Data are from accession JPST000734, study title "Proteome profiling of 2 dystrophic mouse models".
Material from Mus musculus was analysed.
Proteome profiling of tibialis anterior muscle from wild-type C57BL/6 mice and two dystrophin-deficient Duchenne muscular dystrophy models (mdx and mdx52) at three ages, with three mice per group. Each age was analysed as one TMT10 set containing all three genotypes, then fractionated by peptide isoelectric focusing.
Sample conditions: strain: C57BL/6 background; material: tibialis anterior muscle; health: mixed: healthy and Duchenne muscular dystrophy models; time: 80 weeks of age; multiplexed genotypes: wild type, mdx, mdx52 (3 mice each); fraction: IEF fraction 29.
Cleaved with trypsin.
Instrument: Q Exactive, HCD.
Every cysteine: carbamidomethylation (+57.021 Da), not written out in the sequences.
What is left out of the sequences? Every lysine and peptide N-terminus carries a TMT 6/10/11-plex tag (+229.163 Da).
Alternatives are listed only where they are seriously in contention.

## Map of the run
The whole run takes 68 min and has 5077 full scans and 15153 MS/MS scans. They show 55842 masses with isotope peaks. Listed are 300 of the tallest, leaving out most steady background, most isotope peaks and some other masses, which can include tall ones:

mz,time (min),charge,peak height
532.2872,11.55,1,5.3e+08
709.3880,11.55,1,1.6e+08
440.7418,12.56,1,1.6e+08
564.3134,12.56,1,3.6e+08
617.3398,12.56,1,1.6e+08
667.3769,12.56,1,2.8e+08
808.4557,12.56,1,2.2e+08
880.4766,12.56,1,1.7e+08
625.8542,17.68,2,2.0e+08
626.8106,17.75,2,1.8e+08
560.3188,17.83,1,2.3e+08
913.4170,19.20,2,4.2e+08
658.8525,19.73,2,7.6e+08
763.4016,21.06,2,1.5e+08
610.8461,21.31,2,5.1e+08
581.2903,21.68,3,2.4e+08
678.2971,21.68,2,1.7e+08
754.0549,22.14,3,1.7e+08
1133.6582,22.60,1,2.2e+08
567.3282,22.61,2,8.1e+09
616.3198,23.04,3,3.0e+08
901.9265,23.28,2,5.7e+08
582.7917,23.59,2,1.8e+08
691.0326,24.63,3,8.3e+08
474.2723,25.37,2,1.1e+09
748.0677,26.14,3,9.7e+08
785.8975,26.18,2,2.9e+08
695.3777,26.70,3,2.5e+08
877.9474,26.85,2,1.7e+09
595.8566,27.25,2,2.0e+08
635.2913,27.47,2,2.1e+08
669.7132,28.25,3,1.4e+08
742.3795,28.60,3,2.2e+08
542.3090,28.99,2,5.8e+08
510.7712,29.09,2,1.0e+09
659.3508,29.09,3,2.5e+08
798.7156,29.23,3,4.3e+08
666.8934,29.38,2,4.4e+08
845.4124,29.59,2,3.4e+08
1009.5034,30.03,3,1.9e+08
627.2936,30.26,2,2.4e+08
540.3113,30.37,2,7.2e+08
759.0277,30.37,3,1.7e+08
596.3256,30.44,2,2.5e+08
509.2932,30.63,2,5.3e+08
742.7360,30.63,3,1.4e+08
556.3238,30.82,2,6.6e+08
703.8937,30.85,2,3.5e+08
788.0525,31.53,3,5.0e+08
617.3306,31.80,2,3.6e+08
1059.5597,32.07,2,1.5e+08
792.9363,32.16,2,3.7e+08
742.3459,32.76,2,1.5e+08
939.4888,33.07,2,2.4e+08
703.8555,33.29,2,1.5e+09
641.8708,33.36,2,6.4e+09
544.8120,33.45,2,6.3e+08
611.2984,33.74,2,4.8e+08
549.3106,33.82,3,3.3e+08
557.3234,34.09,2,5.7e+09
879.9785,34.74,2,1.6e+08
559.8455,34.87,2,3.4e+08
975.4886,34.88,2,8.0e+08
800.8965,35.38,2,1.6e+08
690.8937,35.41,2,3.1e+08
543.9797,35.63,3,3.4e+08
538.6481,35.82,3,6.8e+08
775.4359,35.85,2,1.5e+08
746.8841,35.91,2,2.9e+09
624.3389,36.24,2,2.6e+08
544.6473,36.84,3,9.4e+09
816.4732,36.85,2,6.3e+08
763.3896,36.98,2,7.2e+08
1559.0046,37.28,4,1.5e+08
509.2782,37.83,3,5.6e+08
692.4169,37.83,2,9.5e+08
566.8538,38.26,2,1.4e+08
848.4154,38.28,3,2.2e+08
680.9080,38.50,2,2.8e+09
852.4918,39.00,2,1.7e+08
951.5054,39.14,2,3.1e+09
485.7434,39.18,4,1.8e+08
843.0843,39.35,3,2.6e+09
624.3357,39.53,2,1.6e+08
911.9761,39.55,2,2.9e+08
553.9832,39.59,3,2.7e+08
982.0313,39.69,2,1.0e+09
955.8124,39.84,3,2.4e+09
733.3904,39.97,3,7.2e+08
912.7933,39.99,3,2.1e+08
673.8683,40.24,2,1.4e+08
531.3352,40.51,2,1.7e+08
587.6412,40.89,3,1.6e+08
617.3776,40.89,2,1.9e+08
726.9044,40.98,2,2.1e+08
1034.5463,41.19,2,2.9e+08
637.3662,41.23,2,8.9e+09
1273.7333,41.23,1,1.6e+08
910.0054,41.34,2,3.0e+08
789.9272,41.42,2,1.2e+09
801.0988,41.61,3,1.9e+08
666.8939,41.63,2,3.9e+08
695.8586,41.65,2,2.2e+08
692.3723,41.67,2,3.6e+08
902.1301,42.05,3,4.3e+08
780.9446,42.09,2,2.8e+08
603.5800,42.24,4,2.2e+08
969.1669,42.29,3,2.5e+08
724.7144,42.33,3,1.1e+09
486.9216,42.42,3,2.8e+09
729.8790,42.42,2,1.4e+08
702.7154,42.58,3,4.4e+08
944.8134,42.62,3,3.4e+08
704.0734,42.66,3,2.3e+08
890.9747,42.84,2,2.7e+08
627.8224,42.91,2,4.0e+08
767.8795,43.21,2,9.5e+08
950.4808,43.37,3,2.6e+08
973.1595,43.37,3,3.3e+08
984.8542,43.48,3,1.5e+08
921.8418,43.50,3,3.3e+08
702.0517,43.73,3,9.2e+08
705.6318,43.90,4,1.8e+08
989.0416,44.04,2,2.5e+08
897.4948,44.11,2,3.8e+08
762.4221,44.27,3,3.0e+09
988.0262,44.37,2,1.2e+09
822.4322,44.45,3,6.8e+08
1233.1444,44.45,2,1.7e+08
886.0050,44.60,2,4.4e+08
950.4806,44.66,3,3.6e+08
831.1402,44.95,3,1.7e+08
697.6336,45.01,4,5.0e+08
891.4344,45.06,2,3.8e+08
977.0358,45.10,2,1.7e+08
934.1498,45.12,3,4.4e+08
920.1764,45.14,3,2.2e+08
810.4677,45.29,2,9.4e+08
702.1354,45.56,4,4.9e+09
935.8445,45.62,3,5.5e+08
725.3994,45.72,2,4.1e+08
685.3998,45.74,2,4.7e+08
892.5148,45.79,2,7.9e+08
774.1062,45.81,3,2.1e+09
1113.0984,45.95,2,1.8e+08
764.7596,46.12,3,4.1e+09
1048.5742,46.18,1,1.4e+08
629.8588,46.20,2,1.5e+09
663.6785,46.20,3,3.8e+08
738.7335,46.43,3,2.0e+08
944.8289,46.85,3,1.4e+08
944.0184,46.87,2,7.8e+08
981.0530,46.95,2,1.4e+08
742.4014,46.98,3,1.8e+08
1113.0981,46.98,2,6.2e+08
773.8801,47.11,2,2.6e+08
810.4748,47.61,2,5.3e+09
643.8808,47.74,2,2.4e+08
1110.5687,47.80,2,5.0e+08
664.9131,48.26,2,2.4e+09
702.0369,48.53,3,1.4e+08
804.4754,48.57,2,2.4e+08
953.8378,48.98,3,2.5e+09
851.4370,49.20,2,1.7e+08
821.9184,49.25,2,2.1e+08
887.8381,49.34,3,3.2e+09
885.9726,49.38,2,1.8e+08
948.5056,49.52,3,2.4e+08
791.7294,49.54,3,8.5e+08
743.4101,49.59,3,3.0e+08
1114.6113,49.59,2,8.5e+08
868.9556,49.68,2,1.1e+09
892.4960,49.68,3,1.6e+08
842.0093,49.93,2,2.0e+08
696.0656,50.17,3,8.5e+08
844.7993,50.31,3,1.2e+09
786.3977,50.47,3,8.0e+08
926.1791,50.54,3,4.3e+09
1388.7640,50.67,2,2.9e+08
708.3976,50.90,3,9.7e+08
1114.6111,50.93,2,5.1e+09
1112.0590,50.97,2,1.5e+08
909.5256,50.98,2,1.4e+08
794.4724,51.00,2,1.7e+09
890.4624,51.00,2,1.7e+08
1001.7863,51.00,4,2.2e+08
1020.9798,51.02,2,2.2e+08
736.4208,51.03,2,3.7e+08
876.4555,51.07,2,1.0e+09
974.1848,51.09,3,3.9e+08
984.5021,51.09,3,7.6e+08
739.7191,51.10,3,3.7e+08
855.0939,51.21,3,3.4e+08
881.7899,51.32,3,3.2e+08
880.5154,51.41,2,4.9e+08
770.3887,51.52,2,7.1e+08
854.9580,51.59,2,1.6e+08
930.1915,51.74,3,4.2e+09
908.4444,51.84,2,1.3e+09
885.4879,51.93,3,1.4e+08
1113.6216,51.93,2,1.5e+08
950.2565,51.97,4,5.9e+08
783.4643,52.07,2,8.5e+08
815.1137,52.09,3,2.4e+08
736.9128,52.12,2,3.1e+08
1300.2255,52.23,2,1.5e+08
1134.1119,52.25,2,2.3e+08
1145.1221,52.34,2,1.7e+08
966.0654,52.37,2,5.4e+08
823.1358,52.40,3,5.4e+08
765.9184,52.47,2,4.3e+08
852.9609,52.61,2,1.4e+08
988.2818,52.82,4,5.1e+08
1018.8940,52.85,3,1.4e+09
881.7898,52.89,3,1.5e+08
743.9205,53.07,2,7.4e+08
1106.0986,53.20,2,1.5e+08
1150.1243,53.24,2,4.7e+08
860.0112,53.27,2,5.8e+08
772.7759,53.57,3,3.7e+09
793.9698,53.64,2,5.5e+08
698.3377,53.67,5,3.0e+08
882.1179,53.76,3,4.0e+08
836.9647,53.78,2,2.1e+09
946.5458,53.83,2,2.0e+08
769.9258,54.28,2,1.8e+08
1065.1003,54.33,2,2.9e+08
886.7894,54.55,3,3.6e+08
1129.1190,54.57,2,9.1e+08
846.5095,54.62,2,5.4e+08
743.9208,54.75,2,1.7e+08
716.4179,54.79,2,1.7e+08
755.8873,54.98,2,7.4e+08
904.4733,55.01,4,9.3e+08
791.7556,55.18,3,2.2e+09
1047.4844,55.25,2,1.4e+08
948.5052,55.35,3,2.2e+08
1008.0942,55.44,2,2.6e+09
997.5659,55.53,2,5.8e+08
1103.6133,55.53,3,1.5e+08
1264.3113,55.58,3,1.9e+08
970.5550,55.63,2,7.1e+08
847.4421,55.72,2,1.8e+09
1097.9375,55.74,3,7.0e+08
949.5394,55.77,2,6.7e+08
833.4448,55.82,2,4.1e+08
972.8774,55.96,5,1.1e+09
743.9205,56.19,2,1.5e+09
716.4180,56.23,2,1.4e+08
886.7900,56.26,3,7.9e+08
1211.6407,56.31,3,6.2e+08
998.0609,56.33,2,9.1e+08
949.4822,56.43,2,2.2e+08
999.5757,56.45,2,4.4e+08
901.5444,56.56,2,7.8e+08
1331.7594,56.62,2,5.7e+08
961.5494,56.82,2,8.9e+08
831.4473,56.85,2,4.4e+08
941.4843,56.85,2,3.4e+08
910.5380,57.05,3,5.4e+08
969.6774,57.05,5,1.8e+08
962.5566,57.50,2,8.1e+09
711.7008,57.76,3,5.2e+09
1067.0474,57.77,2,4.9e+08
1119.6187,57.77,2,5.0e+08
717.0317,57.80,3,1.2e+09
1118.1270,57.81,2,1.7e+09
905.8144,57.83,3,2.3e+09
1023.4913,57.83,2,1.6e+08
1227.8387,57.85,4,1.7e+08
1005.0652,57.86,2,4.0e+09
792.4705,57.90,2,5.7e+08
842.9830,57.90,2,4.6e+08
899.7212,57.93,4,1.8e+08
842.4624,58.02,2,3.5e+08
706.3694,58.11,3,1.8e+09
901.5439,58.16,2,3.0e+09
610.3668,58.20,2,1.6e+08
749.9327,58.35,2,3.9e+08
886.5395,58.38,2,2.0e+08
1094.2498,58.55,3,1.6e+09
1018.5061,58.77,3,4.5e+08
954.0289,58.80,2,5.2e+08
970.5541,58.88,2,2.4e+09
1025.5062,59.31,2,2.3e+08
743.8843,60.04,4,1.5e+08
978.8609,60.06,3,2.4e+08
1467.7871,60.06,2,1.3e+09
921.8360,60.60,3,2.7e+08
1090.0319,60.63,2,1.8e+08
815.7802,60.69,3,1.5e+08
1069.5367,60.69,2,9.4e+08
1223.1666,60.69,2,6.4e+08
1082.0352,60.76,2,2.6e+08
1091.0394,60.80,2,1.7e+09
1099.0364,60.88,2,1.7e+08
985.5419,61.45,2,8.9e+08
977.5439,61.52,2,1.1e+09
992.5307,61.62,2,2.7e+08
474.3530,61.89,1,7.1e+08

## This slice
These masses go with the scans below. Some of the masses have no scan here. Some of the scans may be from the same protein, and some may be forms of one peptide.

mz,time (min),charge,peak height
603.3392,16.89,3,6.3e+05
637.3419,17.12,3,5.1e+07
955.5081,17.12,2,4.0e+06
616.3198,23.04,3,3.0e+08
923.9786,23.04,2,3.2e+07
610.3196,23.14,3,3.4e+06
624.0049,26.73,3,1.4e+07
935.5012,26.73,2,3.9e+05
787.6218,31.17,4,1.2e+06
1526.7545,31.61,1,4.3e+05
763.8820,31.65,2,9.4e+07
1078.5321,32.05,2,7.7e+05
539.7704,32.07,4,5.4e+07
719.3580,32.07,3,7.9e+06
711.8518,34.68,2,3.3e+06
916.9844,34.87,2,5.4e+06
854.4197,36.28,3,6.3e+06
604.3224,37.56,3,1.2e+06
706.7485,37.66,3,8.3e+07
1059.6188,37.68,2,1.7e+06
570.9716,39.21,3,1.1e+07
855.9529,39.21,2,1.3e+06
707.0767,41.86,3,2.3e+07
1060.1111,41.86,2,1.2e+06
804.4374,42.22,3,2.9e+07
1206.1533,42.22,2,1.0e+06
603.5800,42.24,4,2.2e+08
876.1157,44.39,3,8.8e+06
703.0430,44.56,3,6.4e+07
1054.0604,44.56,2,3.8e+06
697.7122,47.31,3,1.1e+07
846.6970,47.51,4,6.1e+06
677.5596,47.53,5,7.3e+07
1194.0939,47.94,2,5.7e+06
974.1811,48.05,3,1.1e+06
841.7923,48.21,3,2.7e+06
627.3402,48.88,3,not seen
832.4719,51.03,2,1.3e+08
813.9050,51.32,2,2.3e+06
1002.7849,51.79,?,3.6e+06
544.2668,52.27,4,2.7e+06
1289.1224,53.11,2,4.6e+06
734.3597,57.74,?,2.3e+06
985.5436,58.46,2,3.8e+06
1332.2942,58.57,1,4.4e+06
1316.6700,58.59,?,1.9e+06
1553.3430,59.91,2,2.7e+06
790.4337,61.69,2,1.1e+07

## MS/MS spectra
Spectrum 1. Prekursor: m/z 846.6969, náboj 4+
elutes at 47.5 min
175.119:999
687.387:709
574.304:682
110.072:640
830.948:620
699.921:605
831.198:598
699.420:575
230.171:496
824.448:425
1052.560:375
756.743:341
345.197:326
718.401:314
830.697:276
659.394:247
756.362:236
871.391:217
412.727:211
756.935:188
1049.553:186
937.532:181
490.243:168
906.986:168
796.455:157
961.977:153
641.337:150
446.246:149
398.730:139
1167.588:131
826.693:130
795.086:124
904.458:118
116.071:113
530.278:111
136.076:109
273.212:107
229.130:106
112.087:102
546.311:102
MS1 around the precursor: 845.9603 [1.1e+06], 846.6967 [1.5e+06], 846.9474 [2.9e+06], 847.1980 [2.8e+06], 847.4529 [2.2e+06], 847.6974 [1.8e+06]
Call: DTQLHLDDALRGQDDLKEQLAM(+15.99)VER [high]
Peak labels: immonium H at 110.072, immonium R-17 at 112.087, y1 at 175.119, intact tag at 230.171, b1 at 345.197, b5^2 at 412.727, b2 at 446.246, a3 at 546.311, b3 at 574.304, a4 at 659.394, b4 at 687.387, a5 at 796.455, b5 at 824.448, precursor-64^4 at 830.697, precursor-64^4+i at 830.948, precursor-64^4+2i at 831.198, b14^2 at 904.458, b6 at 937.532, b15^2 at 961.977, b7 at 1052.560, b8 at 1167.588

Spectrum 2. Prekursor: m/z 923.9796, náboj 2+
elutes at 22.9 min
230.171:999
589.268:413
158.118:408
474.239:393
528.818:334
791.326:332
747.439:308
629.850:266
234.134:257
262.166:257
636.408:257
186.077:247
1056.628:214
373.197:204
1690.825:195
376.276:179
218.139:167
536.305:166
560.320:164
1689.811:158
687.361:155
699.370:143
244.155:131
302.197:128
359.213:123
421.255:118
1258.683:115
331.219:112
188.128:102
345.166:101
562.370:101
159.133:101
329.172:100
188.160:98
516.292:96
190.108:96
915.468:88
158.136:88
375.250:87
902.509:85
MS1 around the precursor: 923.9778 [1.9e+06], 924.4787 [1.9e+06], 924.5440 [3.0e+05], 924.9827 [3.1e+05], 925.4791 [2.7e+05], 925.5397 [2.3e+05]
Call: EDDSDKYCK [very high]
Peak labels: intact tag at 230.171, a1 at 331.219, b1 at 359.213, y1 at 376.276, b2 at 474.239, y4^2 at 528.818, y2 at 536.305, int(SDK) at 560.320, b3 at 589.268, y6^2 at 629.850, y7^2 at 687.361, y3 at 699.370, b5 at 791.326, precursor-17^2 at 915.468, y4 at 1056.628, y6 at 1258.683

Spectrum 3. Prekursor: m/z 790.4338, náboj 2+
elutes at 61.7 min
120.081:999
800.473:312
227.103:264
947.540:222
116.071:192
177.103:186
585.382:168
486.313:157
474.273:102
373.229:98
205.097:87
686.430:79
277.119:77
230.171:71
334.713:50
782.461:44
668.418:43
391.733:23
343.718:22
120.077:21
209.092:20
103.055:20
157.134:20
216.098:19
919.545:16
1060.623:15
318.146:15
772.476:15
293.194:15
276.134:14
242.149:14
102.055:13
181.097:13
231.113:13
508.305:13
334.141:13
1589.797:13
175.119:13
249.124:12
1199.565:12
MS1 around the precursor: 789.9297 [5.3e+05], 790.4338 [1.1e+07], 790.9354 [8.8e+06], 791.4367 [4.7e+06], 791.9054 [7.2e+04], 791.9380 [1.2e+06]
Call: E(+14.02)IVTNFLAGFEP [high]
Peak labels: immonium E at 102.055, y1 at 116.071, immonium F at 120.081, int(GF-28) at 177.103, int(GF) at 205.097, int(TN) at 216.098, y2-18 at 227.103, intact tag at 230.171, int(LAG) at 242.149, int(FE-28) at 249.124, int(AGF) at 276.134, int(FE) at 277.119, int(GFE) at 334.141, b1 at 373.229, b2 at 486.313, b3 at 585.382, b4-18 at 668.418, b4 at 686.430, a5 at 772.476, b5-18 at 782.461, b5 at 800.473, a6 at 919.545, b6 at 947.540, b7 at 1060.623

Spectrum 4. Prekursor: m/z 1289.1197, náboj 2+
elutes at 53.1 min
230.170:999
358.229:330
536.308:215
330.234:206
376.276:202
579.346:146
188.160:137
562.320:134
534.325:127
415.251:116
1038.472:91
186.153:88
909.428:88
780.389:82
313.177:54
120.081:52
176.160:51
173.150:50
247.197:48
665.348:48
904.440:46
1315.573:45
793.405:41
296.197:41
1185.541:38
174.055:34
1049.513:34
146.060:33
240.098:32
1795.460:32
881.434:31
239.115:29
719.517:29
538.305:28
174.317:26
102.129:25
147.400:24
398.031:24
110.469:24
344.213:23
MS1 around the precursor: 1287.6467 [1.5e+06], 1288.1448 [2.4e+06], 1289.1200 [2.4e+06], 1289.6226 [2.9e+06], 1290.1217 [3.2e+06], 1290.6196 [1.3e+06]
Call: QGFW(+31.99)EEFETLQQQECK [high]
Peak labels: immonium F at 120.081, intact tag at 230.170, a1 at 330.234, b1 at 358.229, y1 at 376.276, b2 at 415.251, a3 at 534.325, y2 at 536.308, b3 at 562.320, y3 at 665.348, b4 at 780.389, y4 at 793.405, a5 at 881.434, y5-17 at 904.440, b5 at 909.428, b6 at 1038.472, b7 at 1185.541

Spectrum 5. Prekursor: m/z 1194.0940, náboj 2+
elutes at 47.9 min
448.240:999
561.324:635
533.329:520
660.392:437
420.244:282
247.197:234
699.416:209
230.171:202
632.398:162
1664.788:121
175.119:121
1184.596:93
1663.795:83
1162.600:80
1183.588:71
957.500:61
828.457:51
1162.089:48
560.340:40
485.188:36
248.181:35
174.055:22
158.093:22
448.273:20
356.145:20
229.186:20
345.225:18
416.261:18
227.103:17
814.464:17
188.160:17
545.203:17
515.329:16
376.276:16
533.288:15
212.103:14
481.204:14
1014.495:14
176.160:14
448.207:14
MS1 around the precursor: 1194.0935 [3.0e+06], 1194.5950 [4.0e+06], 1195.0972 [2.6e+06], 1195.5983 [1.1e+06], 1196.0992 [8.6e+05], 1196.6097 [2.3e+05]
Call: W(+31.99)IVPGGGM(+15.99)EPEEEPSVAAVR [high]
Peak labels: y1-17 at 158.093, y1 at 175.119, int(PGG) at 212.103, int(EP) at 227.103, intact tag at 230.171, y3 at 345.225, int(EPE) at 356.145, y4 at 416.261, a1 at 420.244, b1 at 448.240, int(EPEE) at 485.188, y5 at 515.329, a2 at 533.329, int(PGGGM(+15.99)E) at 545.203, b2 at 561.324, a3 at 632.398, b3 at 660.392, y7 at 699.416, b5 at 814.464, y8 at 828.457, y9 at 957.500, precursor-64^2 at 1162.089, precursor-64^2+i at 1162.600, y11 at 1183.588, y11+i at 1184.596, y17-64 at 1663.795, y17-64+i at 1664.788

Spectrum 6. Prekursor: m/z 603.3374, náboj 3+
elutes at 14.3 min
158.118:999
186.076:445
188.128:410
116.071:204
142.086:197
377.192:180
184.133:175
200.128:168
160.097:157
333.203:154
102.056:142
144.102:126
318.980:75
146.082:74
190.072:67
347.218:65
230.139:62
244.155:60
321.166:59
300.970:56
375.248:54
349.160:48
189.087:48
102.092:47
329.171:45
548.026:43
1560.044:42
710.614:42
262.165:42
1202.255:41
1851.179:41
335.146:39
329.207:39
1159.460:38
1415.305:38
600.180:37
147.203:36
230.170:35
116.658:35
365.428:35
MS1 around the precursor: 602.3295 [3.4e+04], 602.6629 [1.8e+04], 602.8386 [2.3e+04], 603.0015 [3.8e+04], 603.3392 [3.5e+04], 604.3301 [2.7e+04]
Call: no reliable match

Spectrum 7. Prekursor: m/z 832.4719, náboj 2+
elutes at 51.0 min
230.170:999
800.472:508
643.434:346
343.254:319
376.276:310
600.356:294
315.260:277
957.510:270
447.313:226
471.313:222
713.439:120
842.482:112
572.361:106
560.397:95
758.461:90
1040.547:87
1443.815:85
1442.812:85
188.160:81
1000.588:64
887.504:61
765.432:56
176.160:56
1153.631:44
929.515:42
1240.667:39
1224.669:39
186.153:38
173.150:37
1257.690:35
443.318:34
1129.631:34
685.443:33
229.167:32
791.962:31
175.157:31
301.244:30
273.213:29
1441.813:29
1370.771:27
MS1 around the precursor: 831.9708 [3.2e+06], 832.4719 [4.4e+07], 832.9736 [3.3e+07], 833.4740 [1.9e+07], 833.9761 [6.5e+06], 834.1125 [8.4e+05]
Call: IQELEDM(+15.99)LAK [very high]
Peak labels: intact tag at 230.170, a1 at 315.260, b1 at 343.254, y1 at 376.276, a2 at 443.318, y2 at 447.313, b2 at 471.313, y3 at 560.397, a3 at 572.361, b3 at 600.356, y4-64 at 643.434, a4 at 685.443, b4 at 713.439, y5-64 at 758.461, precursor-64^2 at 800.472, b5 at 842.482, y6-64 at 887.504, a6 at 929.515, b6 at 957.510, y7-64 at 1000.588, b7-64 at 1040.547, y8-64 at 1129.631, b8-64 at 1153.631, b9-64 at 1224.669, y9-64 at 1257.690

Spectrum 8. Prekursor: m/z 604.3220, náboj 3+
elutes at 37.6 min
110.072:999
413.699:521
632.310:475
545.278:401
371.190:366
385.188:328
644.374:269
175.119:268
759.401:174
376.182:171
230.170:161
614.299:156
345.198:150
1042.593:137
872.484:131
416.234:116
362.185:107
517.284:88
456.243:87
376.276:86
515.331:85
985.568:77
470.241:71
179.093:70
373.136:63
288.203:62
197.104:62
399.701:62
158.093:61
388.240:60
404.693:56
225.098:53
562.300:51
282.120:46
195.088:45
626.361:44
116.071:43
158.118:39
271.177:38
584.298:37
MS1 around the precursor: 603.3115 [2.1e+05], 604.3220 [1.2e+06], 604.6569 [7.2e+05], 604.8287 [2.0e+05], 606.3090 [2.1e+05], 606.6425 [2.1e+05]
Call: DAESHGLIDEQVLR [very high]
Peak labels: immonium H at 110.072, y1-17 at 158.093, y1 at 175.119, int(HG) at 195.088, int(SH-28) at 197.104, int(SH) at 225.098, intact tag at 230.170, y2-17 at 271.177, int(SHG) at 282.120, y2 at 288.203, b1 at 345.198, int(DEQ) at 373.136, b5-18^2 at 376.182, b5^2 at 385.188, a2 at 388.240, b6-18^2 at 404.693, b6^2 at 413.699, b2 at 416.234, b7^2 at 470.241, y4 at 515.331, a3 at 517.284, b3 at 545.278, b9^2 at 584.298, b4-18 at 614.299, y5-18 at 626.361, b4 at 632.310, y5 at 644.374, y6 at 759.401, y7 at 872.484, y8 at 985.568, y9 at 1042.593

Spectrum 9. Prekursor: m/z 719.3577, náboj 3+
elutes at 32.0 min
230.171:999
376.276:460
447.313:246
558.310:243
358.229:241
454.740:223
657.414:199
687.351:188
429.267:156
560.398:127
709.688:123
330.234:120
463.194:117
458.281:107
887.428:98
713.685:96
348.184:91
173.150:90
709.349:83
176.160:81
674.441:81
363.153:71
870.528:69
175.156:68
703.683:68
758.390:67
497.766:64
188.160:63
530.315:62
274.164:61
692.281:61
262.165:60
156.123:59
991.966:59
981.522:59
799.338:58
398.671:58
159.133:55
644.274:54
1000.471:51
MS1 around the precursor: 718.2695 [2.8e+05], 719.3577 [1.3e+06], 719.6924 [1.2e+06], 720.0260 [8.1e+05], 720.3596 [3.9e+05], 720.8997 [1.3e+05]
Call: QAEEAEEQSNVNLAK and a calcium ion in place of two protons (+37.947 Da), position not fixed by the fragments [high]
Peak labels: intact tag at 230.171, a1 at 330.234, b1 at 358.229, y1 at 376.276, b2 at 429.267, y2 at 447.313, a3 at 530.315, b3 at 558.310, y3 at 560.398, y4-17 at 657.414, y4 at 674.441, b4 at 687.351, precursor-17^3 at 713.685, b5 at 758.390, y6-17 at 870.528

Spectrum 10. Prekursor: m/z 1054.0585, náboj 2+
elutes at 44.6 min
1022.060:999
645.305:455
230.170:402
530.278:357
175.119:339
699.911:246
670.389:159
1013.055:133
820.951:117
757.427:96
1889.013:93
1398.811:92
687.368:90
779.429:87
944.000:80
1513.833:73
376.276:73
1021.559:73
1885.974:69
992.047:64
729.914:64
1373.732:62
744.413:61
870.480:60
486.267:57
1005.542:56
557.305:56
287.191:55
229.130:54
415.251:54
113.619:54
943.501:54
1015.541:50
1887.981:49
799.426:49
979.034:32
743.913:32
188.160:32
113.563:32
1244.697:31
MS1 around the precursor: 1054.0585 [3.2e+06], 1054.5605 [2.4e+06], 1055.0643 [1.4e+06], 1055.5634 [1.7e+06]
Call: GQDDLKEQ(+0.98)LAM(+15.99)VER [very high]
Peak labels: y1 at 175.119, intact tag at 230.170, b1 at 287.191, b2 at 415.251, y4-64 at 486.267, b3 at 530.278, y5-64 at 557.305, b4 at 645.305, y6-64 at 670.389, b8^2 at 687.368, b9^2 at 743.913, b10^2 at 779.429, y7-64 at 799.426, precursor-64^2 at 1022.060, b7 at 1244.697, b8 at 1373.732, y10-64 at 1398.811

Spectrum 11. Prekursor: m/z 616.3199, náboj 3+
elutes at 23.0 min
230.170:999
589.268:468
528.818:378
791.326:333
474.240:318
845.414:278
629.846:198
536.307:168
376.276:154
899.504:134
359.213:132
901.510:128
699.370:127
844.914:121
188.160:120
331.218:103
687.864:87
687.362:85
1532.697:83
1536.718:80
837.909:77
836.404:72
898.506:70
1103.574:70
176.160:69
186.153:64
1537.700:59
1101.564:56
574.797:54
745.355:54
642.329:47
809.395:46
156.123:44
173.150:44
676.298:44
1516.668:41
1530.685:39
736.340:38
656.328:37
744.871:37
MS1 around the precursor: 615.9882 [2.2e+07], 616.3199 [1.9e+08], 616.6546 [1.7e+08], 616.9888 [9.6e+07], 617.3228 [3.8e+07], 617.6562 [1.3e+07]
Same neutral mass as scan 2, in a different charge state and at about the same time. Shared peaks include scan 2's b3, b5, y1, y2, y3, y4^2, y6^2 and y7^2.
Call: EDDSDKYCK [very high]
Peak labels: intact tag at 230.170, a1 at 331.218, b1 at 359.213, y1 at 376.276, b2 at 474.240, y4^2 at 528.818, y2 at 536.307, b6^2 at 574.797, b3 at 589.268, y6^2 at 629.846, b7^2 at 656.328, b4 at 676.298, y7^2 at 687.362, y7^2+i at 687.864, y3 at 699.370, b8^2 at 736.340, y8^2 at 744.871, b5 at 791.326

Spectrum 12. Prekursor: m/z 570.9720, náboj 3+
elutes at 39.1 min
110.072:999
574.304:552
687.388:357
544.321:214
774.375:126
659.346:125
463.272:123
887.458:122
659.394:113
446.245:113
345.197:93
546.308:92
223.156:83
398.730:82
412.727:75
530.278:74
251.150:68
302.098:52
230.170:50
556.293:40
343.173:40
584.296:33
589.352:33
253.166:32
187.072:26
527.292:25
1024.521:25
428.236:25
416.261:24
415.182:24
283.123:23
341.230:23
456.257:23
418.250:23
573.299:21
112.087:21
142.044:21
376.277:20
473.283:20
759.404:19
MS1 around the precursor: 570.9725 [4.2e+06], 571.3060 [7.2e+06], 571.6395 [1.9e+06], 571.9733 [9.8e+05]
Compared with scan 1, this peptide measures about 1672.86 Da lighter. Recurring here: that scan's b1, b2, b3, b4 and b5^2.
Call: DTQLHLDDALRGQ [very high]
Peak labels: immonium H at 110.072, immonium R-17 at 112.087, y2-17 at 187.072, int(LH-28) at 223.156, intact tag at 230.170, int(LH) at 251.150, int(DDA) at 302.098, int(ALR) at 341.230, y3-17 at 343.173, b1 at 345.197, b5^2 at 412.727, int(LDDA) at 415.182, a2 at 418.250, b2-18 at 428.236, b2 at 446.245, y4-17 at 456.257, y4 at 473.283, y5-17 at 527.292, y5 at 544.321, a3 at 546.308, b3-18 at 556.293, b3 at 574.304, b8^2 at 584.296, y6 at 659.346, a4 at 659.394, b4 at 687.388, y7 at 774.375, y8 at 887.458, y9 at 1024.521

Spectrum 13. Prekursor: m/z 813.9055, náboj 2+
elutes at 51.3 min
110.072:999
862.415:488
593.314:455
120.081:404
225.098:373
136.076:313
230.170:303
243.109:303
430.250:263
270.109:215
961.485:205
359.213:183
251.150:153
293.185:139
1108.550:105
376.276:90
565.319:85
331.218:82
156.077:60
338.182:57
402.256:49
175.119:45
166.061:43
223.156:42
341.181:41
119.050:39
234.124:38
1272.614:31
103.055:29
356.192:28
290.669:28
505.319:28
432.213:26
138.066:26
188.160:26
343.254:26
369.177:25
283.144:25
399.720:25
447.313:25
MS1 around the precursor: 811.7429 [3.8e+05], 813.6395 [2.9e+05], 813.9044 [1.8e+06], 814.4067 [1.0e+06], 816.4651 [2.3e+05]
Call: EAYPGDVFYLHS [very high]
Peak labels: immonium H at 110.072, immonium F at 120.081, immonium Y at 136.076, int(LH-28) at 223.156, y2-18 at 225.098, intact tag at 230.170, y2 at 243.109, int(LH) at 251.150, int(PGD) at 270.109, a1 at 331.218, y3-18 at 338.182, y3 at 356.192, b1 at 359.213, int(PGDV) at 369.177, a2 at 402.256, b2 at 430.250, a3 at 565.319, b3 at 593.314, b6 at 862.415, b7 at 961.485, b8 at 1108.550

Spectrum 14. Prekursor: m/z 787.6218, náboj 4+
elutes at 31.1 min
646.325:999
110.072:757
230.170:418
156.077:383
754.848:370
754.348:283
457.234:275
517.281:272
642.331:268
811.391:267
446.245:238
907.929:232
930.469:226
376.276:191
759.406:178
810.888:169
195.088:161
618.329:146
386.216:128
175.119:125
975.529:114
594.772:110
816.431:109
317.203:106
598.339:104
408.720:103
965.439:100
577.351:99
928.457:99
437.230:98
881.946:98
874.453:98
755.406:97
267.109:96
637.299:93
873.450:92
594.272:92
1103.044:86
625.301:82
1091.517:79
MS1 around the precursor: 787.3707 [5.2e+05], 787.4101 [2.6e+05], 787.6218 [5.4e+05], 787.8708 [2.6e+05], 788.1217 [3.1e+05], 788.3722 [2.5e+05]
Call: SEAELGGGASEDGHLSFTGSDRDQQGPGR selected as M+1 [very high]
Peak labels: immonium H at 110.072, y1 at 175.119, int(GH) at 195.088, intact tag at 230.170, b1 at 317.203, y4 at 386.216, b2 at 446.245, y8^2 at 457.234, b3 at 517.281, a4 at 618.329, y6-17 at 625.301, y12^2 at 637.299, y6 at 642.331, b4 at 646.325, y14^2 at 754.348, b14-18^2 at 754.848, b5 at 759.406, y15^2 at 810.888, b15-18^2 at 811.391, b6 at 816.431, b7 at 873.450, b7+i at 874.453, y17^2 at 907.929, b8 at 930.469, y18^2 at 965.439

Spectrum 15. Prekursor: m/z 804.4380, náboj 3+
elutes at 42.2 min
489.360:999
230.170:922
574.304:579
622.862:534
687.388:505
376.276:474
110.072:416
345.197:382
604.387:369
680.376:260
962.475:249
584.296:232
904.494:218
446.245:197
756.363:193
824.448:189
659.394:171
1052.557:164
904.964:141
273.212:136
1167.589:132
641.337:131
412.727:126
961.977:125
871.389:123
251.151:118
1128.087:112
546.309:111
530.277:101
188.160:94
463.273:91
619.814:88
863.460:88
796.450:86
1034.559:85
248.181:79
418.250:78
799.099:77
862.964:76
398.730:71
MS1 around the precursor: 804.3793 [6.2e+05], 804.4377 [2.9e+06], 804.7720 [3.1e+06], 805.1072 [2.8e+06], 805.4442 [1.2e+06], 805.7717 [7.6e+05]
Relative to scan 12, this peptide measures about 700.40 Da heavier. The peaks in common include scan 12's b1, b2, b3, b4, b5^2 and b8^2.
Call: DTQLHLDDALRGQDDLK [very high]
Peak labels: immonium H at 110.072, intact tag at 230.170, int(LH) at 251.151, b1 at 345.197, y1 at 376.276, b5^2 at 412.727, a2 at 418.250, b2 at 446.245, y2 at 489.360, a3 at 546.309, b3 at 574.304, b8^2 at 584.296, y3 at 604.387, b9^2 at 619.814, y9^2 at 622.862, a4 at 659.394, y10^2 at 680.376, b4 at 687.388, a5 at 796.450, b5 at 824.448, y13^2 at 862.964, y13^2+i at 863.460, y6 at 904.494, b15^2 at 961.977, b15^2+i at 962.475, b7 at 1052.557, b8 at 1167.589

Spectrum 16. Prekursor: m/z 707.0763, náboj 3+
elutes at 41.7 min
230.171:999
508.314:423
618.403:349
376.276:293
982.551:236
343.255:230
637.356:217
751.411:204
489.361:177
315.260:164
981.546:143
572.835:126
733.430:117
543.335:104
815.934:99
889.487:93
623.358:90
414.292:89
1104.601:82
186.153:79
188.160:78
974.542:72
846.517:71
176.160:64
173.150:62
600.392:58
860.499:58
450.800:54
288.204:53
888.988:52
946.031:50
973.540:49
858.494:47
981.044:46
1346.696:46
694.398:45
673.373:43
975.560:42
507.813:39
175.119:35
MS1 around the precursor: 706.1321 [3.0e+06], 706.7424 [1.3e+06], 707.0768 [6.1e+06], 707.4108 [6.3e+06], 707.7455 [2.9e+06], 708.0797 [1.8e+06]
Call: IAEKDEEIDQ(+0.98)LK [very high]
Peak labels: intact tag at 230.171, a1 at 315.260, b1 at 343.255, y1 at 376.276, b2 at 414.292, b4^2 at 450.800, y2 at 489.361, b5^2 at 508.314, b3 at 543.335, b6^2 at 572.835, y3-18 at 600.392, y3 at 618.403, b7^2 at 637.356, int(AEKD) at 673.373, y4 at 733.430, b9^2 at 751.411, b10^2 at 815.934, y5 at 846.517, y11^2 at 888.988, y11^2+i at 889.487, y6 at 975.560, y7 at 1104.601

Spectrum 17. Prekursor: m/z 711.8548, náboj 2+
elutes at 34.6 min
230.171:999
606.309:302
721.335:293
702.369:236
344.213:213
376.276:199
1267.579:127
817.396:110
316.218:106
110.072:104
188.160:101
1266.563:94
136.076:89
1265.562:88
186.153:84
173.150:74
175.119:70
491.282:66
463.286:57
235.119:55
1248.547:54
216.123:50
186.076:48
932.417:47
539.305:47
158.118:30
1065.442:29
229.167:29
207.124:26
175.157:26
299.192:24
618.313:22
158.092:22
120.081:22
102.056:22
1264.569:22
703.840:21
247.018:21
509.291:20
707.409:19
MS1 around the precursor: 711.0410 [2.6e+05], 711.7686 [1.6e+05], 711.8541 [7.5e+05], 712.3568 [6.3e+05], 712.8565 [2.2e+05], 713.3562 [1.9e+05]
Call: NFDDYM(+31.99)K [high]
Peak labels: immonium F at 120.081, immonium Y at 136.076, intact tag at 230.171, a1 at 316.218, b1 at 344.213, y1 at 376.276, a2 at 463.286, b2 at 491.282, y2 at 539.305, b3 at 606.309, y3 at 702.369, b4 at 721.335, y4 at 817.396, y5 at 932.417

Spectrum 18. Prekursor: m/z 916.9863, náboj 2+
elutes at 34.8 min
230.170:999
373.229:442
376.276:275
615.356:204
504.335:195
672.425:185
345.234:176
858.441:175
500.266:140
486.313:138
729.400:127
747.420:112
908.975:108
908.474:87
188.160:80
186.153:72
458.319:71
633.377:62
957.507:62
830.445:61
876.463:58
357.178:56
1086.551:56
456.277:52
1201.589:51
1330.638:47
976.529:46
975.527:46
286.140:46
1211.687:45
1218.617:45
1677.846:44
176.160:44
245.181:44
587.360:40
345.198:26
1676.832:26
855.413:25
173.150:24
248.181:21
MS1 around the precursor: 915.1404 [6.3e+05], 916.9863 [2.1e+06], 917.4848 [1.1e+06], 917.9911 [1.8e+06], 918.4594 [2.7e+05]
Call: E(+14.02)LENEVENEQK [high]
Peak labels: intact tag at 230.170, a1 at 345.234, int(LEN) at 357.178, b1 at 373.229, y1 at 376.276, a2 at 458.319, b2 at 486.313, y2 at 504.335, a3 at 587.360, b3 at 615.356, y3 at 633.377, b4 at 729.400, y4 at 747.420, a5 at 830.445, b5 at 858.441, y5 at 876.463, precursor-17^2 at 908.474, precursor-17^2+i at 908.975, b6 at 957.507, y6 at 975.527, y6+i at 976.529, b7 at 1086.551, y8-17 at 1201.589, y8 at 1218.617, y9-17 at 1330.638

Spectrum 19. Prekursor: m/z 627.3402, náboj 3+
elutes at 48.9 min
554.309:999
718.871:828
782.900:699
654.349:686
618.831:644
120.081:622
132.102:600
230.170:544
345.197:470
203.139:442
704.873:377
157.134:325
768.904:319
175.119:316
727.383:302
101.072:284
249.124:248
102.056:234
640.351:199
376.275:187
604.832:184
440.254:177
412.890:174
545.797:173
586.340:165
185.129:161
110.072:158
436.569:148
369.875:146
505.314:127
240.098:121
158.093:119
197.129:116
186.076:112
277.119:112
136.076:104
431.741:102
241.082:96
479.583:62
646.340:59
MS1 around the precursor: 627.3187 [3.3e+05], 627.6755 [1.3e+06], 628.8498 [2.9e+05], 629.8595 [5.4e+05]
Call: DLQHRLDEAEQLAL [low]; alternatively DLQHRLDEAEQIAL [low]
The sequence fits with Ile and with Leu.
Peak labels under the best match: immonium Q at 101.072, immonium E at 102.056, immonium H at 110.072, y1 at 132.102, y2-18 at 185.129, y2 at 203.139, intact tag at 230.170, b1 at 345.197, b5-17^2 at 431.741, b5^2 at 440.254, b7-17^2 at 545.797, b7^2 at 554.309, b3 at 586.340, b8^2 at 618.831, b9^2 at 654.349, b10^2 at 718.871, b11^2 at 782.900

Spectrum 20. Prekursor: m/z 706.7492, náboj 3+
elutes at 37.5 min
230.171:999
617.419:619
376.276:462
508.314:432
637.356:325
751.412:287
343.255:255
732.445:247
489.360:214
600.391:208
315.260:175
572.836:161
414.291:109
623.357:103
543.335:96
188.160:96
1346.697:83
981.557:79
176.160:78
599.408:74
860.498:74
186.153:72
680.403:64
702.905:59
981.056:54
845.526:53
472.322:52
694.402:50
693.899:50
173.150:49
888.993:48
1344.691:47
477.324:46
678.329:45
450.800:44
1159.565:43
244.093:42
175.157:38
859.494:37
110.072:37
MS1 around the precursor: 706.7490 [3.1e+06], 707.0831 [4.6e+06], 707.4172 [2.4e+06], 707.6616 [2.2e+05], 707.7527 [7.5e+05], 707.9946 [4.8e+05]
Relative to scan 16, the neutral mass is about 0.98 Da lighter. The peaks in common include that scan's b3, b4^2, b5^2, b6^2, b7^2, b9^2, y1 and y2. Moved by the same mass: scan 16's y3 to 617.419, y4 to 732.445, y5 to 845.526.
Call: IAEKDEEIDQLK [very high]
Peak labels: intact tag at 230.171, int(DQ) at 244.093, a1 at 315.260, b1 at 343.255, y1 at 376.276, b2 at 414.291, b4^2 at 450.800, y2 at 489.360, b5^2 at 508.314, b3 at 543.335, b6^2 at 572.836, y3-18 at 599.408, y3-17 at 600.391, y3 at 617.419, b7^2 at 637.356, b8^2 at 693.899, b8^2+i at 694.402, y4 at 732.445, b9^2 at 751.412, y5 at 845.526

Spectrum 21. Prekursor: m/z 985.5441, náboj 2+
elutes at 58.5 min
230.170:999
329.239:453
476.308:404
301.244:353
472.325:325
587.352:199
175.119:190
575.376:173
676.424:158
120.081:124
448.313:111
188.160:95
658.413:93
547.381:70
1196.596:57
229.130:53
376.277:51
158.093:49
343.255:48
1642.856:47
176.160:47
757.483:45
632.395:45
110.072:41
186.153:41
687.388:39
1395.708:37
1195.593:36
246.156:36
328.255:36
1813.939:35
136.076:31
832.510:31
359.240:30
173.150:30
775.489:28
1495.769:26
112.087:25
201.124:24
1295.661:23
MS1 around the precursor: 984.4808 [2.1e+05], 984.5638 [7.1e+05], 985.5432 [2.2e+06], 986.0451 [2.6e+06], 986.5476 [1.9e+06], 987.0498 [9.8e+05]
Call: VFVTVGTTSFDDLIAR [very high]
Peak labels: immonium R-17 at 112.087, immonium F at 120.081, y1-17 at 158.093, y1 at 175.119, int(VT) at 201.124, y2-17 at 229.130, intact tag at 230.170, y2 at 246.156, a1 at 301.244, b1 at 329.239, y3 at 359.240, a2 at 448.313, y4 at 472.325, b2 at 476.308, a3 at 547.381, b3 at 575.376, y5 at 587.352, b4-18 at 658.413, b4 at 676.424, b5-18 at 757.483, b5 at 775.489, b6 at 832.510, y11 at 1195.593, y13 at 1395.708

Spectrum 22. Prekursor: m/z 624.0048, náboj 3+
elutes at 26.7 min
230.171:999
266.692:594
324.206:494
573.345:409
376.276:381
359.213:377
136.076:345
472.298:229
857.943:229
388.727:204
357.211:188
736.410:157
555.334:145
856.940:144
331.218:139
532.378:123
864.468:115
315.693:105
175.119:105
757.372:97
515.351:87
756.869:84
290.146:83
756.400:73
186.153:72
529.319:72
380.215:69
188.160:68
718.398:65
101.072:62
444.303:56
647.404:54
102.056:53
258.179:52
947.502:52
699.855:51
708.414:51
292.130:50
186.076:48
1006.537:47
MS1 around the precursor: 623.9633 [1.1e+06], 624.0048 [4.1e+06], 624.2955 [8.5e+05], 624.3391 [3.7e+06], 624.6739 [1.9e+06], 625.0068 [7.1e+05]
Call: ELTYQTEEDRK [very high]
Peak labels: immonium Q at 101.072, immonium E at 102.056, immonium Y at 136.076, intact tag at 230.171, y2-17^2 at 258.179, y2^2 at 266.692, int(YQ) at 292.130, y3-17^2 at 315.693, y3^2 at 324.206, a1 at 331.218, b1 at 359.213, y1 at 376.276, y4-17^2 at 380.215, y4^2 at 388.727, a2 at 444.303, b2 at 472.298, y2-17 at 515.351, y2 at 532.378, b3-18 at 555.334, b3 at 573.345, y3 at 647.404, y9^2 at 699.855, a4 at 708.414, b4-18 at 718.398, b4 at 736.410, y10^2 at 756.400, b5 at 864.468, b6-18 at 947.502, y6 at 1006.537

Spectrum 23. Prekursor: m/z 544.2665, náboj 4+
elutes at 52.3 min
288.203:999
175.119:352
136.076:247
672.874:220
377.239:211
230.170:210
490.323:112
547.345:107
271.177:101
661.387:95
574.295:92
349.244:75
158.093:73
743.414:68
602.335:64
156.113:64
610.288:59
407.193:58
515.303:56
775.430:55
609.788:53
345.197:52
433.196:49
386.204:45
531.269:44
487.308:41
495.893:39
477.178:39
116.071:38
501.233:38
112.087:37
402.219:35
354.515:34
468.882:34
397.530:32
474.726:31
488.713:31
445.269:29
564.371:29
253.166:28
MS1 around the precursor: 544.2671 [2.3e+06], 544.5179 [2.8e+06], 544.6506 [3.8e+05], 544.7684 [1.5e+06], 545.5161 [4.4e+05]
Call: FLGNNYLEEGPVGNDIR, carrying a calcium ion in place of two protons (+37.947 Da) at an undetermined site [high]
Peak labels: immonium R-17 at 112.087, immonium Y at 136.076, y1-17 at 158.093, y1 at 175.119, intact tag at 230.170, y2-17 at 271.177, y2 at 288.203, a1 at 349.244, b1 at 377.239, y3-17 at 386.204, b2 at 490.323, b3 at 547.345, y5 at 574.295, b4 at 661.387, b5 at 775.430

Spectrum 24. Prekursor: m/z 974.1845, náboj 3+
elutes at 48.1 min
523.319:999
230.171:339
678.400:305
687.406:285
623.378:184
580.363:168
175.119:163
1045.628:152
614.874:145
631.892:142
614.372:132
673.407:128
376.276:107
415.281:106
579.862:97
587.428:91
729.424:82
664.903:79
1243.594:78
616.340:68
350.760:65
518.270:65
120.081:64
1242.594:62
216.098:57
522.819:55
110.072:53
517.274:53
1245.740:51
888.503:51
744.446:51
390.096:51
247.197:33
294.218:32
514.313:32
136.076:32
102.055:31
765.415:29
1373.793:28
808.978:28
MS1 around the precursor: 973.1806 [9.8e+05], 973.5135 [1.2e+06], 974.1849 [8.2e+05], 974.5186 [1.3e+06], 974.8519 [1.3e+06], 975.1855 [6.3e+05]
Call: KLETDISQIQGEM(+15.99)EDIVQE(+14.02)AR [high]
Peak labels: immonium E at 102.055, y1 at 175.119, int(SQ) at 216.098, intact tag at 230.171, b1^2 at 294.218, b2^2 at 350.760, b3^2 at 415.281, b5-18^2 at 514.313, y4 at 517.274, b5^2 at 523.319, b6^2 at 579.862, b1 at 587.428, b7-18^2 at 614.372, b7-18^2+i at 614.874, y5 at 616.340, b7^2 at 623.378, b8-18^2 at 678.400, b8^2 at 687.406, y6 at 729.424, b5 at 1045.628, y11-64 at 1242.594, y11-64+i at 1243.594, b7 at 1245.740, b8 at 1373.793

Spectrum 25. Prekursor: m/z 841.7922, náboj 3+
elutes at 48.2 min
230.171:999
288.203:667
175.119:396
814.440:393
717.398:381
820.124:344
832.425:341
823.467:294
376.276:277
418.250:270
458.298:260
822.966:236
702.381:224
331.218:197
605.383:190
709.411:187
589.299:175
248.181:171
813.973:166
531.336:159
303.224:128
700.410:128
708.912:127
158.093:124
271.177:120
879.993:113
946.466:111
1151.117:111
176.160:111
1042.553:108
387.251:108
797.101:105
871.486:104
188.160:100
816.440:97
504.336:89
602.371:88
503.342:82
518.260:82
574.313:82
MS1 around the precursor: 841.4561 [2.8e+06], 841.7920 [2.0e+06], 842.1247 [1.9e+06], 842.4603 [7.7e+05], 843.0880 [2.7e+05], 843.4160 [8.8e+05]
Call: TSLADDNLKLDNM(+15.99)LSELR selected as M+1 [very high]
Peak labels: y1-17 at 158.093, y1 at 175.119, intact tag at 230.171, y2-17 at 271.177, y2 at 288.203, a1 at 303.224, b1 at 331.218, b2 at 418.250, a3 at 503.342, b3 at 531.336, b4 at 602.371, y16^3 at 702.381, b9^2 at 708.912, b9^2+i at 709.411, b5 at 717.398, y7-64 at 814.440, precursor-64^3 at 820.124, b11^2 at 822.966, b11^2+i at 823.467, b6 at 832.425, b12^2 at 879.993, b7 at 946.466, y9-64 at 1042.553

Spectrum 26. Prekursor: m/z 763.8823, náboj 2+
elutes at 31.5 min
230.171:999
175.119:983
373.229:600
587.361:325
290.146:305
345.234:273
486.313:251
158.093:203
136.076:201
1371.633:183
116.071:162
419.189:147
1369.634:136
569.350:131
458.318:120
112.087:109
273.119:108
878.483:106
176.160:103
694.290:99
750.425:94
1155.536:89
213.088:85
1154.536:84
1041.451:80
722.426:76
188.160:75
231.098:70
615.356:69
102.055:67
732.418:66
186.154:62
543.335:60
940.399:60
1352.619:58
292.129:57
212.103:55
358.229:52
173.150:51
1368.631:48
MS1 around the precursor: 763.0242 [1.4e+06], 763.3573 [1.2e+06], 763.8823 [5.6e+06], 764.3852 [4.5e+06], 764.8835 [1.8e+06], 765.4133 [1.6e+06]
Call: E(+14.02)LTYQTEEDR [high]
Peak labels: immonium E at 102.055, immonium R-17 at 112.087, immonium Y at 136.076, y1-17 at 158.093, y1 at 175.119, int(TE-18) at 213.088, intact tag at 230.171, int(TE) at 231.098, y2-17 at 273.119, y2 at 290.146, int(YQ) at 292.129, a1 at 345.234, b1 at 373.229, y3 at 419.189, a2 at 458.318, b2 at 486.313, b3-18 at 569.350, b3 at 587.361, a4 at 722.426, b4-18 at 732.418, b4 at 750.425, b5 at 878.483, y7 at 940.399, y8 at 1041.451, y9 at 1154.536, y9+i at 1155.536

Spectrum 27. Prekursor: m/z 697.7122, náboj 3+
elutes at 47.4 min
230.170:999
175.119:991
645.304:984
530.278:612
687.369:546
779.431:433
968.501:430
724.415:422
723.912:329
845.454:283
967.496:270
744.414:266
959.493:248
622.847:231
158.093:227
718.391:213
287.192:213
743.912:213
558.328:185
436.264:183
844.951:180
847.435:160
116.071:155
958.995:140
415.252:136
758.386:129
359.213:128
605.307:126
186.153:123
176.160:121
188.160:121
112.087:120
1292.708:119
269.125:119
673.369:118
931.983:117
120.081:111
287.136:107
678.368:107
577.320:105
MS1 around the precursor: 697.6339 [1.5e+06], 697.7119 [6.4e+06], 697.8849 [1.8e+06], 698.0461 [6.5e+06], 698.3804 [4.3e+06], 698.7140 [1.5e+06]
Compared with scan 10, this peptide measures about 15.99 Da lighter. The peaks in common include scan 10's b1, b2, b3, b4, b8^2, b9^2, b10^2 and y1.
Call: GQDDLKEQ(+0.98)LAMVER [very high]
Peak labels: immonium R-17 at 112.087, y1-17 at 158.093, y1 at 175.119, intact tag at 230.170, y2-17 at 287.136, b1 at 287.192, b2 at 415.252, b3 at 530.278, b6^2 at 558.328, y5 at 605.307, b7^2 at 622.847, b4 at 645.304, b8-18^2 at 678.368, b8^2 at 687.369, y6 at 718.391, y10^2 at 723.912, y10^2+i at 724.415, b9^2 at 743.912, b9^2+i at 744.414, b5 at 758.386, b10^2 at 779.431, b11^2 at 844.951, b11^2+i at 845.454, y7 at 847.435

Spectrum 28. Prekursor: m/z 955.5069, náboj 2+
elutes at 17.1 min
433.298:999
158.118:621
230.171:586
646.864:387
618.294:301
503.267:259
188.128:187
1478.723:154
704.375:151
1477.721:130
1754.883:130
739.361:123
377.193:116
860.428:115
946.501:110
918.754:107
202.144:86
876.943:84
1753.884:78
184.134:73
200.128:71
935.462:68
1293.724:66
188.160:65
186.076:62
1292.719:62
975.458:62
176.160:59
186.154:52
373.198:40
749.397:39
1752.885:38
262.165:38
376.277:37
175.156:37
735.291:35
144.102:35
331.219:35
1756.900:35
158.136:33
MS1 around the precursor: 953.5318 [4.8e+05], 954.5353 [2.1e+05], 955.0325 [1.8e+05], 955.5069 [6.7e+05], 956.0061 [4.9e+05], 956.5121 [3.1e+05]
Call: TGDDKGESNDGK [very high]
Peak labels: intact tag at 230.171, b1 at 331.219, y1 at 376.277, y2 at 433.298, b3 at 503.267, b4 at 618.294, y8^2 at 646.864, y9^2 at 704.375, b10^2 at 739.361, y5 at 749.397, y6-18 at 860.428, y7 at 935.462, precursor-18^2 at 946.501, y8 at 1292.719, y8+i at 1293.724, b10 at 1477.721, b10+i at 1478.723

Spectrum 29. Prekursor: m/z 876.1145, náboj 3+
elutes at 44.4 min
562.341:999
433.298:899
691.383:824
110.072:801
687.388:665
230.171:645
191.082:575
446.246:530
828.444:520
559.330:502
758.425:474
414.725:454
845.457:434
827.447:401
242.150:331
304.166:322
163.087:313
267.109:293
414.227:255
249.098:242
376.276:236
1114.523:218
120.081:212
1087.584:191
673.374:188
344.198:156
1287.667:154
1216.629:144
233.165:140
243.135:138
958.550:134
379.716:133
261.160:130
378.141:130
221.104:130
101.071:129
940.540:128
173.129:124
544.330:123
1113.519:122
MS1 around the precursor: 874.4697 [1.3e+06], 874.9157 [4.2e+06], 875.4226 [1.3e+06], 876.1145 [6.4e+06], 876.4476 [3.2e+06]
Call: SELQASLEEAEAS(-18.01)LEHEEGK [very low]; alternatively SELQASLEEAE(-18.01)ASLEHEEGK [very low]; alternatively SELQASLEEAEASLE(-18.01)HEEGK [very low]
Positional isomers that this scan does not fully resolve.
Peak labels under the best match: immonium Q at 101.071, immonium H at 110.072, intact tag at 230.171, int(LQ) at 242.150, int(EL) at 243.135, int(EH-18) at 249.098, int(EH) at 267.109, y1 at 376.276, y5^2 at 414.725, y2 at 433.298, b2 at 446.246, y3-18 at 544.330, b3 at 559.330, y3 at 562.341, y4-18 at 673.374, b4 at 687.388, y4 at 691.383, b5 at 758.425, b6-18 at 827.447, y5 at 828.444, b6 at 845.457, b7-18 at 940.540, b7 at 958.550, b8 at 1087.584, b9 at 1216.629, b10 at 1287.667

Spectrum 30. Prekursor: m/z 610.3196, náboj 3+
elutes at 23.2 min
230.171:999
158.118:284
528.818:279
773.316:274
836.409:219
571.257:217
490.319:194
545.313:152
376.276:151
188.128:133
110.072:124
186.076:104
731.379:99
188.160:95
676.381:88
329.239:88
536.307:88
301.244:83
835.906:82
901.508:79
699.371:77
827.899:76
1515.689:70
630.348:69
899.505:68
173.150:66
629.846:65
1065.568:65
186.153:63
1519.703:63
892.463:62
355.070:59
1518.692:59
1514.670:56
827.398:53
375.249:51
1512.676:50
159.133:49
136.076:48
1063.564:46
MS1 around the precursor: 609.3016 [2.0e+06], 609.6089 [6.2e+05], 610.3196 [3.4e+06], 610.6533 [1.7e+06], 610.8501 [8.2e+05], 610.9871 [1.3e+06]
Call: EDD(-18.01)SDKYCK [low]; alternatively ED(-18.01)DSDKYCK [low]; alternatively E(-18.01)DDSDKYCK [very low]
Positional isomers that this scan does not fully resolve.
Peak labels under the best match: immonium Y at 136.076, intact tag at 230.171, y1 at 376.276, y4^2 at 528.818, y2 at 536.307, b3 at 571.257, y6^2 at 629.846, y6^2+i at 630.348, y3 at 699.371, b5 at 773.316

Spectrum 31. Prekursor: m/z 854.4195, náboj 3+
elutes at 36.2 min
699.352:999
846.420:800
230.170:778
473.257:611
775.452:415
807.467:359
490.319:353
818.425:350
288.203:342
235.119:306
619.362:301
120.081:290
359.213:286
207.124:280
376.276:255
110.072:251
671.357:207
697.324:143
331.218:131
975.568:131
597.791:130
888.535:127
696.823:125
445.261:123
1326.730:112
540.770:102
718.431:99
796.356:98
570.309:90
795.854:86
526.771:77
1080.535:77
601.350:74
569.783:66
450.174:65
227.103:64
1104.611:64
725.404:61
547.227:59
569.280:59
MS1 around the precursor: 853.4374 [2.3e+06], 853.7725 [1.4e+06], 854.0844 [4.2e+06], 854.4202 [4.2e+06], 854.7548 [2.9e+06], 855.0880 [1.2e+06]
Call: ENPEFPHGGM(+15.99)DESLGVENK selected as M+1 [very high]
Peak labels: immonium H at 110.072, immonium F at 120.081, int(PH-28) at 207.124, int(PE) at 227.103, intact tag at 230.170, int(PH) at 235.119, a1 at 331.218, b1 at 359.213, y1 at 376.276, a2 at 445.261, b2 at 473.257, y2 at 490.319, b7^2 at 540.770, b8^2 at 569.280, b8^2+i at 569.783, b3 at 570.309, b9^2 at 597.791, y3-18 at 601.350, y3 at 619.362, a4 at 671.357, b4 at 699.352, y4 at 718.431, y5 at 775.452, a5 at 818.425, b5 at 846.420, y6 at 888.535, y7 at 975.568, b7 at 1080.535, y8 at 1104.611

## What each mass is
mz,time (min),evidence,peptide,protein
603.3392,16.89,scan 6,unknown,-
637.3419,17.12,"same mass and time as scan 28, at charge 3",TGDDKGESNDGK,Ptpn11
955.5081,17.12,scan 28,TGDDKGESNDGK,Ptpn11
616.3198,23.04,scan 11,EDDSDKYCK,Agl
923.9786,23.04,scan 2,EDDSDKYCK,Agl
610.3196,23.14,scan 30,EDD(-18.01)SDKYCK (site uncertain),Agl
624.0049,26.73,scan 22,ELTYQTEEDRK,Myh4 (or a close relative)
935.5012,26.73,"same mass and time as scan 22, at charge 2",ELTYQTEEDRK,Myh4 (or a close relative)
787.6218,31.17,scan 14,SEAELGGGASEDGHLSFTGSDRDQQGPGR selected as M+1,Dst
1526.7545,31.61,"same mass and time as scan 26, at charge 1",E(+14.02)LTYQTEEDR,Myh4 (or a close relative)
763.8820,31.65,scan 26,E(+14.02)LTYQTEEDR,Myh4 (or a close relative)
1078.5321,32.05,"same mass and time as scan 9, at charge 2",QAEEAEEQSNVNLAK with a calcium ion in place of two protons (+37.947 Da); the site is not settled,Myh4 (or a close relative)
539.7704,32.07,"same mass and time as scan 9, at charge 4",QAEEAEEQSNVNLAK + a calcium ion in place of two protons (+37.947 Da) (site open),Myh4 (or a close relative)
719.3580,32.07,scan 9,"QAEEAEEQSNVNLAK plus a calcium ion in place of two protons (+37.947 Da), site not determined",Myh4 (or a close relative)
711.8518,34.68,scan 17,NFDDYM(+31.99)K,Fabp3 (or a close relative)
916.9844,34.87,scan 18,E(+14.02)LENEVENEQK,Myh4
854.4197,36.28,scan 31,ENPEFPHGGM(+15.99)DESLGVENK selected as M+1,Dst
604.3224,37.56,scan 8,DAESHGLIDEQVLR,Dst
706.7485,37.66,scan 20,IAEKDEEIDQLK,Myh4 (or a close relative)
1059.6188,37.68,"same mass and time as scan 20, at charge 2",IAEKDEEIDQLK,Myh4 (or a close relative)
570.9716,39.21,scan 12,DTQLHLDDALRGQ,Myh4 (or a close relative)
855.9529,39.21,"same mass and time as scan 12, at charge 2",DTQLHLDDALRGQ,Myh4 (or a close relative)
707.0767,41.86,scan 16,IAEKDEEIDQ(+0.98)LK,Myh4 (or a close relative)
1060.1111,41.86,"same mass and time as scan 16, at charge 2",IAEKDEEIDQ(+0.98)LK,Myh4 (or a close relative)
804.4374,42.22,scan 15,DTQLHLDDALRGQDDLK,Myh4
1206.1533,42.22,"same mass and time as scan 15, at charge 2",DTQLHLDDALRGQDDLK,Myh4
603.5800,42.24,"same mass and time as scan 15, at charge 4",DTQLHLDDALRGQDDLK,Myh4
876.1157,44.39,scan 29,SELQASLEEAEAS(-18.01)LEHEEGK (site uncertain),Myh4
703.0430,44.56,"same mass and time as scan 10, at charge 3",GQDDLKEQ(+0.98)LAM(+15.99)VER,Myh4
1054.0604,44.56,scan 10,GQDDLKEQ(+0.98)LAM(+15.99)VER,Myh4
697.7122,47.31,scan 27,GQDDLKEQ(+0.98)LAMVER,Myh4
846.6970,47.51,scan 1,DTQLHLDDALRGQDDLKEQLAM(+15.99)VER,Myh4
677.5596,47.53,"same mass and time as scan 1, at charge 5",DTQLHLDDALRGQDDLKEQLAM(+15.99)VER,Myh4
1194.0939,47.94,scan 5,W(+31.99)IVPGGGM(+15.99)EPEEEPSVAAVR,Nudt3
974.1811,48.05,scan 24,KLETDISQIQGEM(+15.99)EDIVQE(+14.02)AR,Myh4 (or a close relative)
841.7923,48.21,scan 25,TSLADDNLKLDNM(+15.99)LSELR selected as M+1,Dst
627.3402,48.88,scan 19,DLQHRLDEAEQLAL (I or L uncertain),Myh4 (or a close relative)
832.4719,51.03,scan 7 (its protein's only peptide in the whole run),IQELEDM(+15.99)LAK,Lmnb1 (rests on one peptide)
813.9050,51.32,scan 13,EAYPGDVFYLHS,Atp5f1a
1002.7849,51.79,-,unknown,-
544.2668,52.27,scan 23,FLGNNYLEEGPVGNDIR + a calcium ion in place of two protons (+37.947 Da) (site open),Ampd1
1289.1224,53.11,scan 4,QGFW(+31.99)EEFETLQQQECK,Ptpn11
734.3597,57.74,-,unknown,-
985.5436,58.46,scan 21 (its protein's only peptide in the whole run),VFVTVGTTSFDDLIAR,Glt28d2 (rests on one peptide)
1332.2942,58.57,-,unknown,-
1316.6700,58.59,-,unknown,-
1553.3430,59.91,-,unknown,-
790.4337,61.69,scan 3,E(+14.02)IVTNFLAGFEP,Atp5f1a

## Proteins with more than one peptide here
- Scans 1, 9, 10, 12, 15, 16, 18, 19, 20, 22, 24, 26, 27 and 29: 12 peptides of Myosin-4 (Myh4, Q5SX39). These scans cover residues 1542-1561, 1580-1591, 1656-1680, 1733-1753, 1796-1809, 1825-1835, 1853-1863 and 1885-1899 of its 1939 residues. 7 of the peptides could also come from a close relative.
- Scans 3 and 13: 2 peptides of ATP synthase F(1) complex subunit alpha, mitochondrial (Atp5f1a, Q03265). These scans cover residues 335-346 and 542-553 of its 553 residues.
- Scans 4 and 28: 2 peptides of Tyrosine-protein phosphatase non-receptor type 11 (Ptpn11, P35235). These scans cover residues 153-164 and 245-260 of its 593 residues.
- Scans 8, 14, 25 and 31: 4 peptides of Dystonin (Dst, Q91ZU6). These scans cover residues 1607-1620, 2433-2451, 2730-2758 and 6597-6614 of its 7393 residues.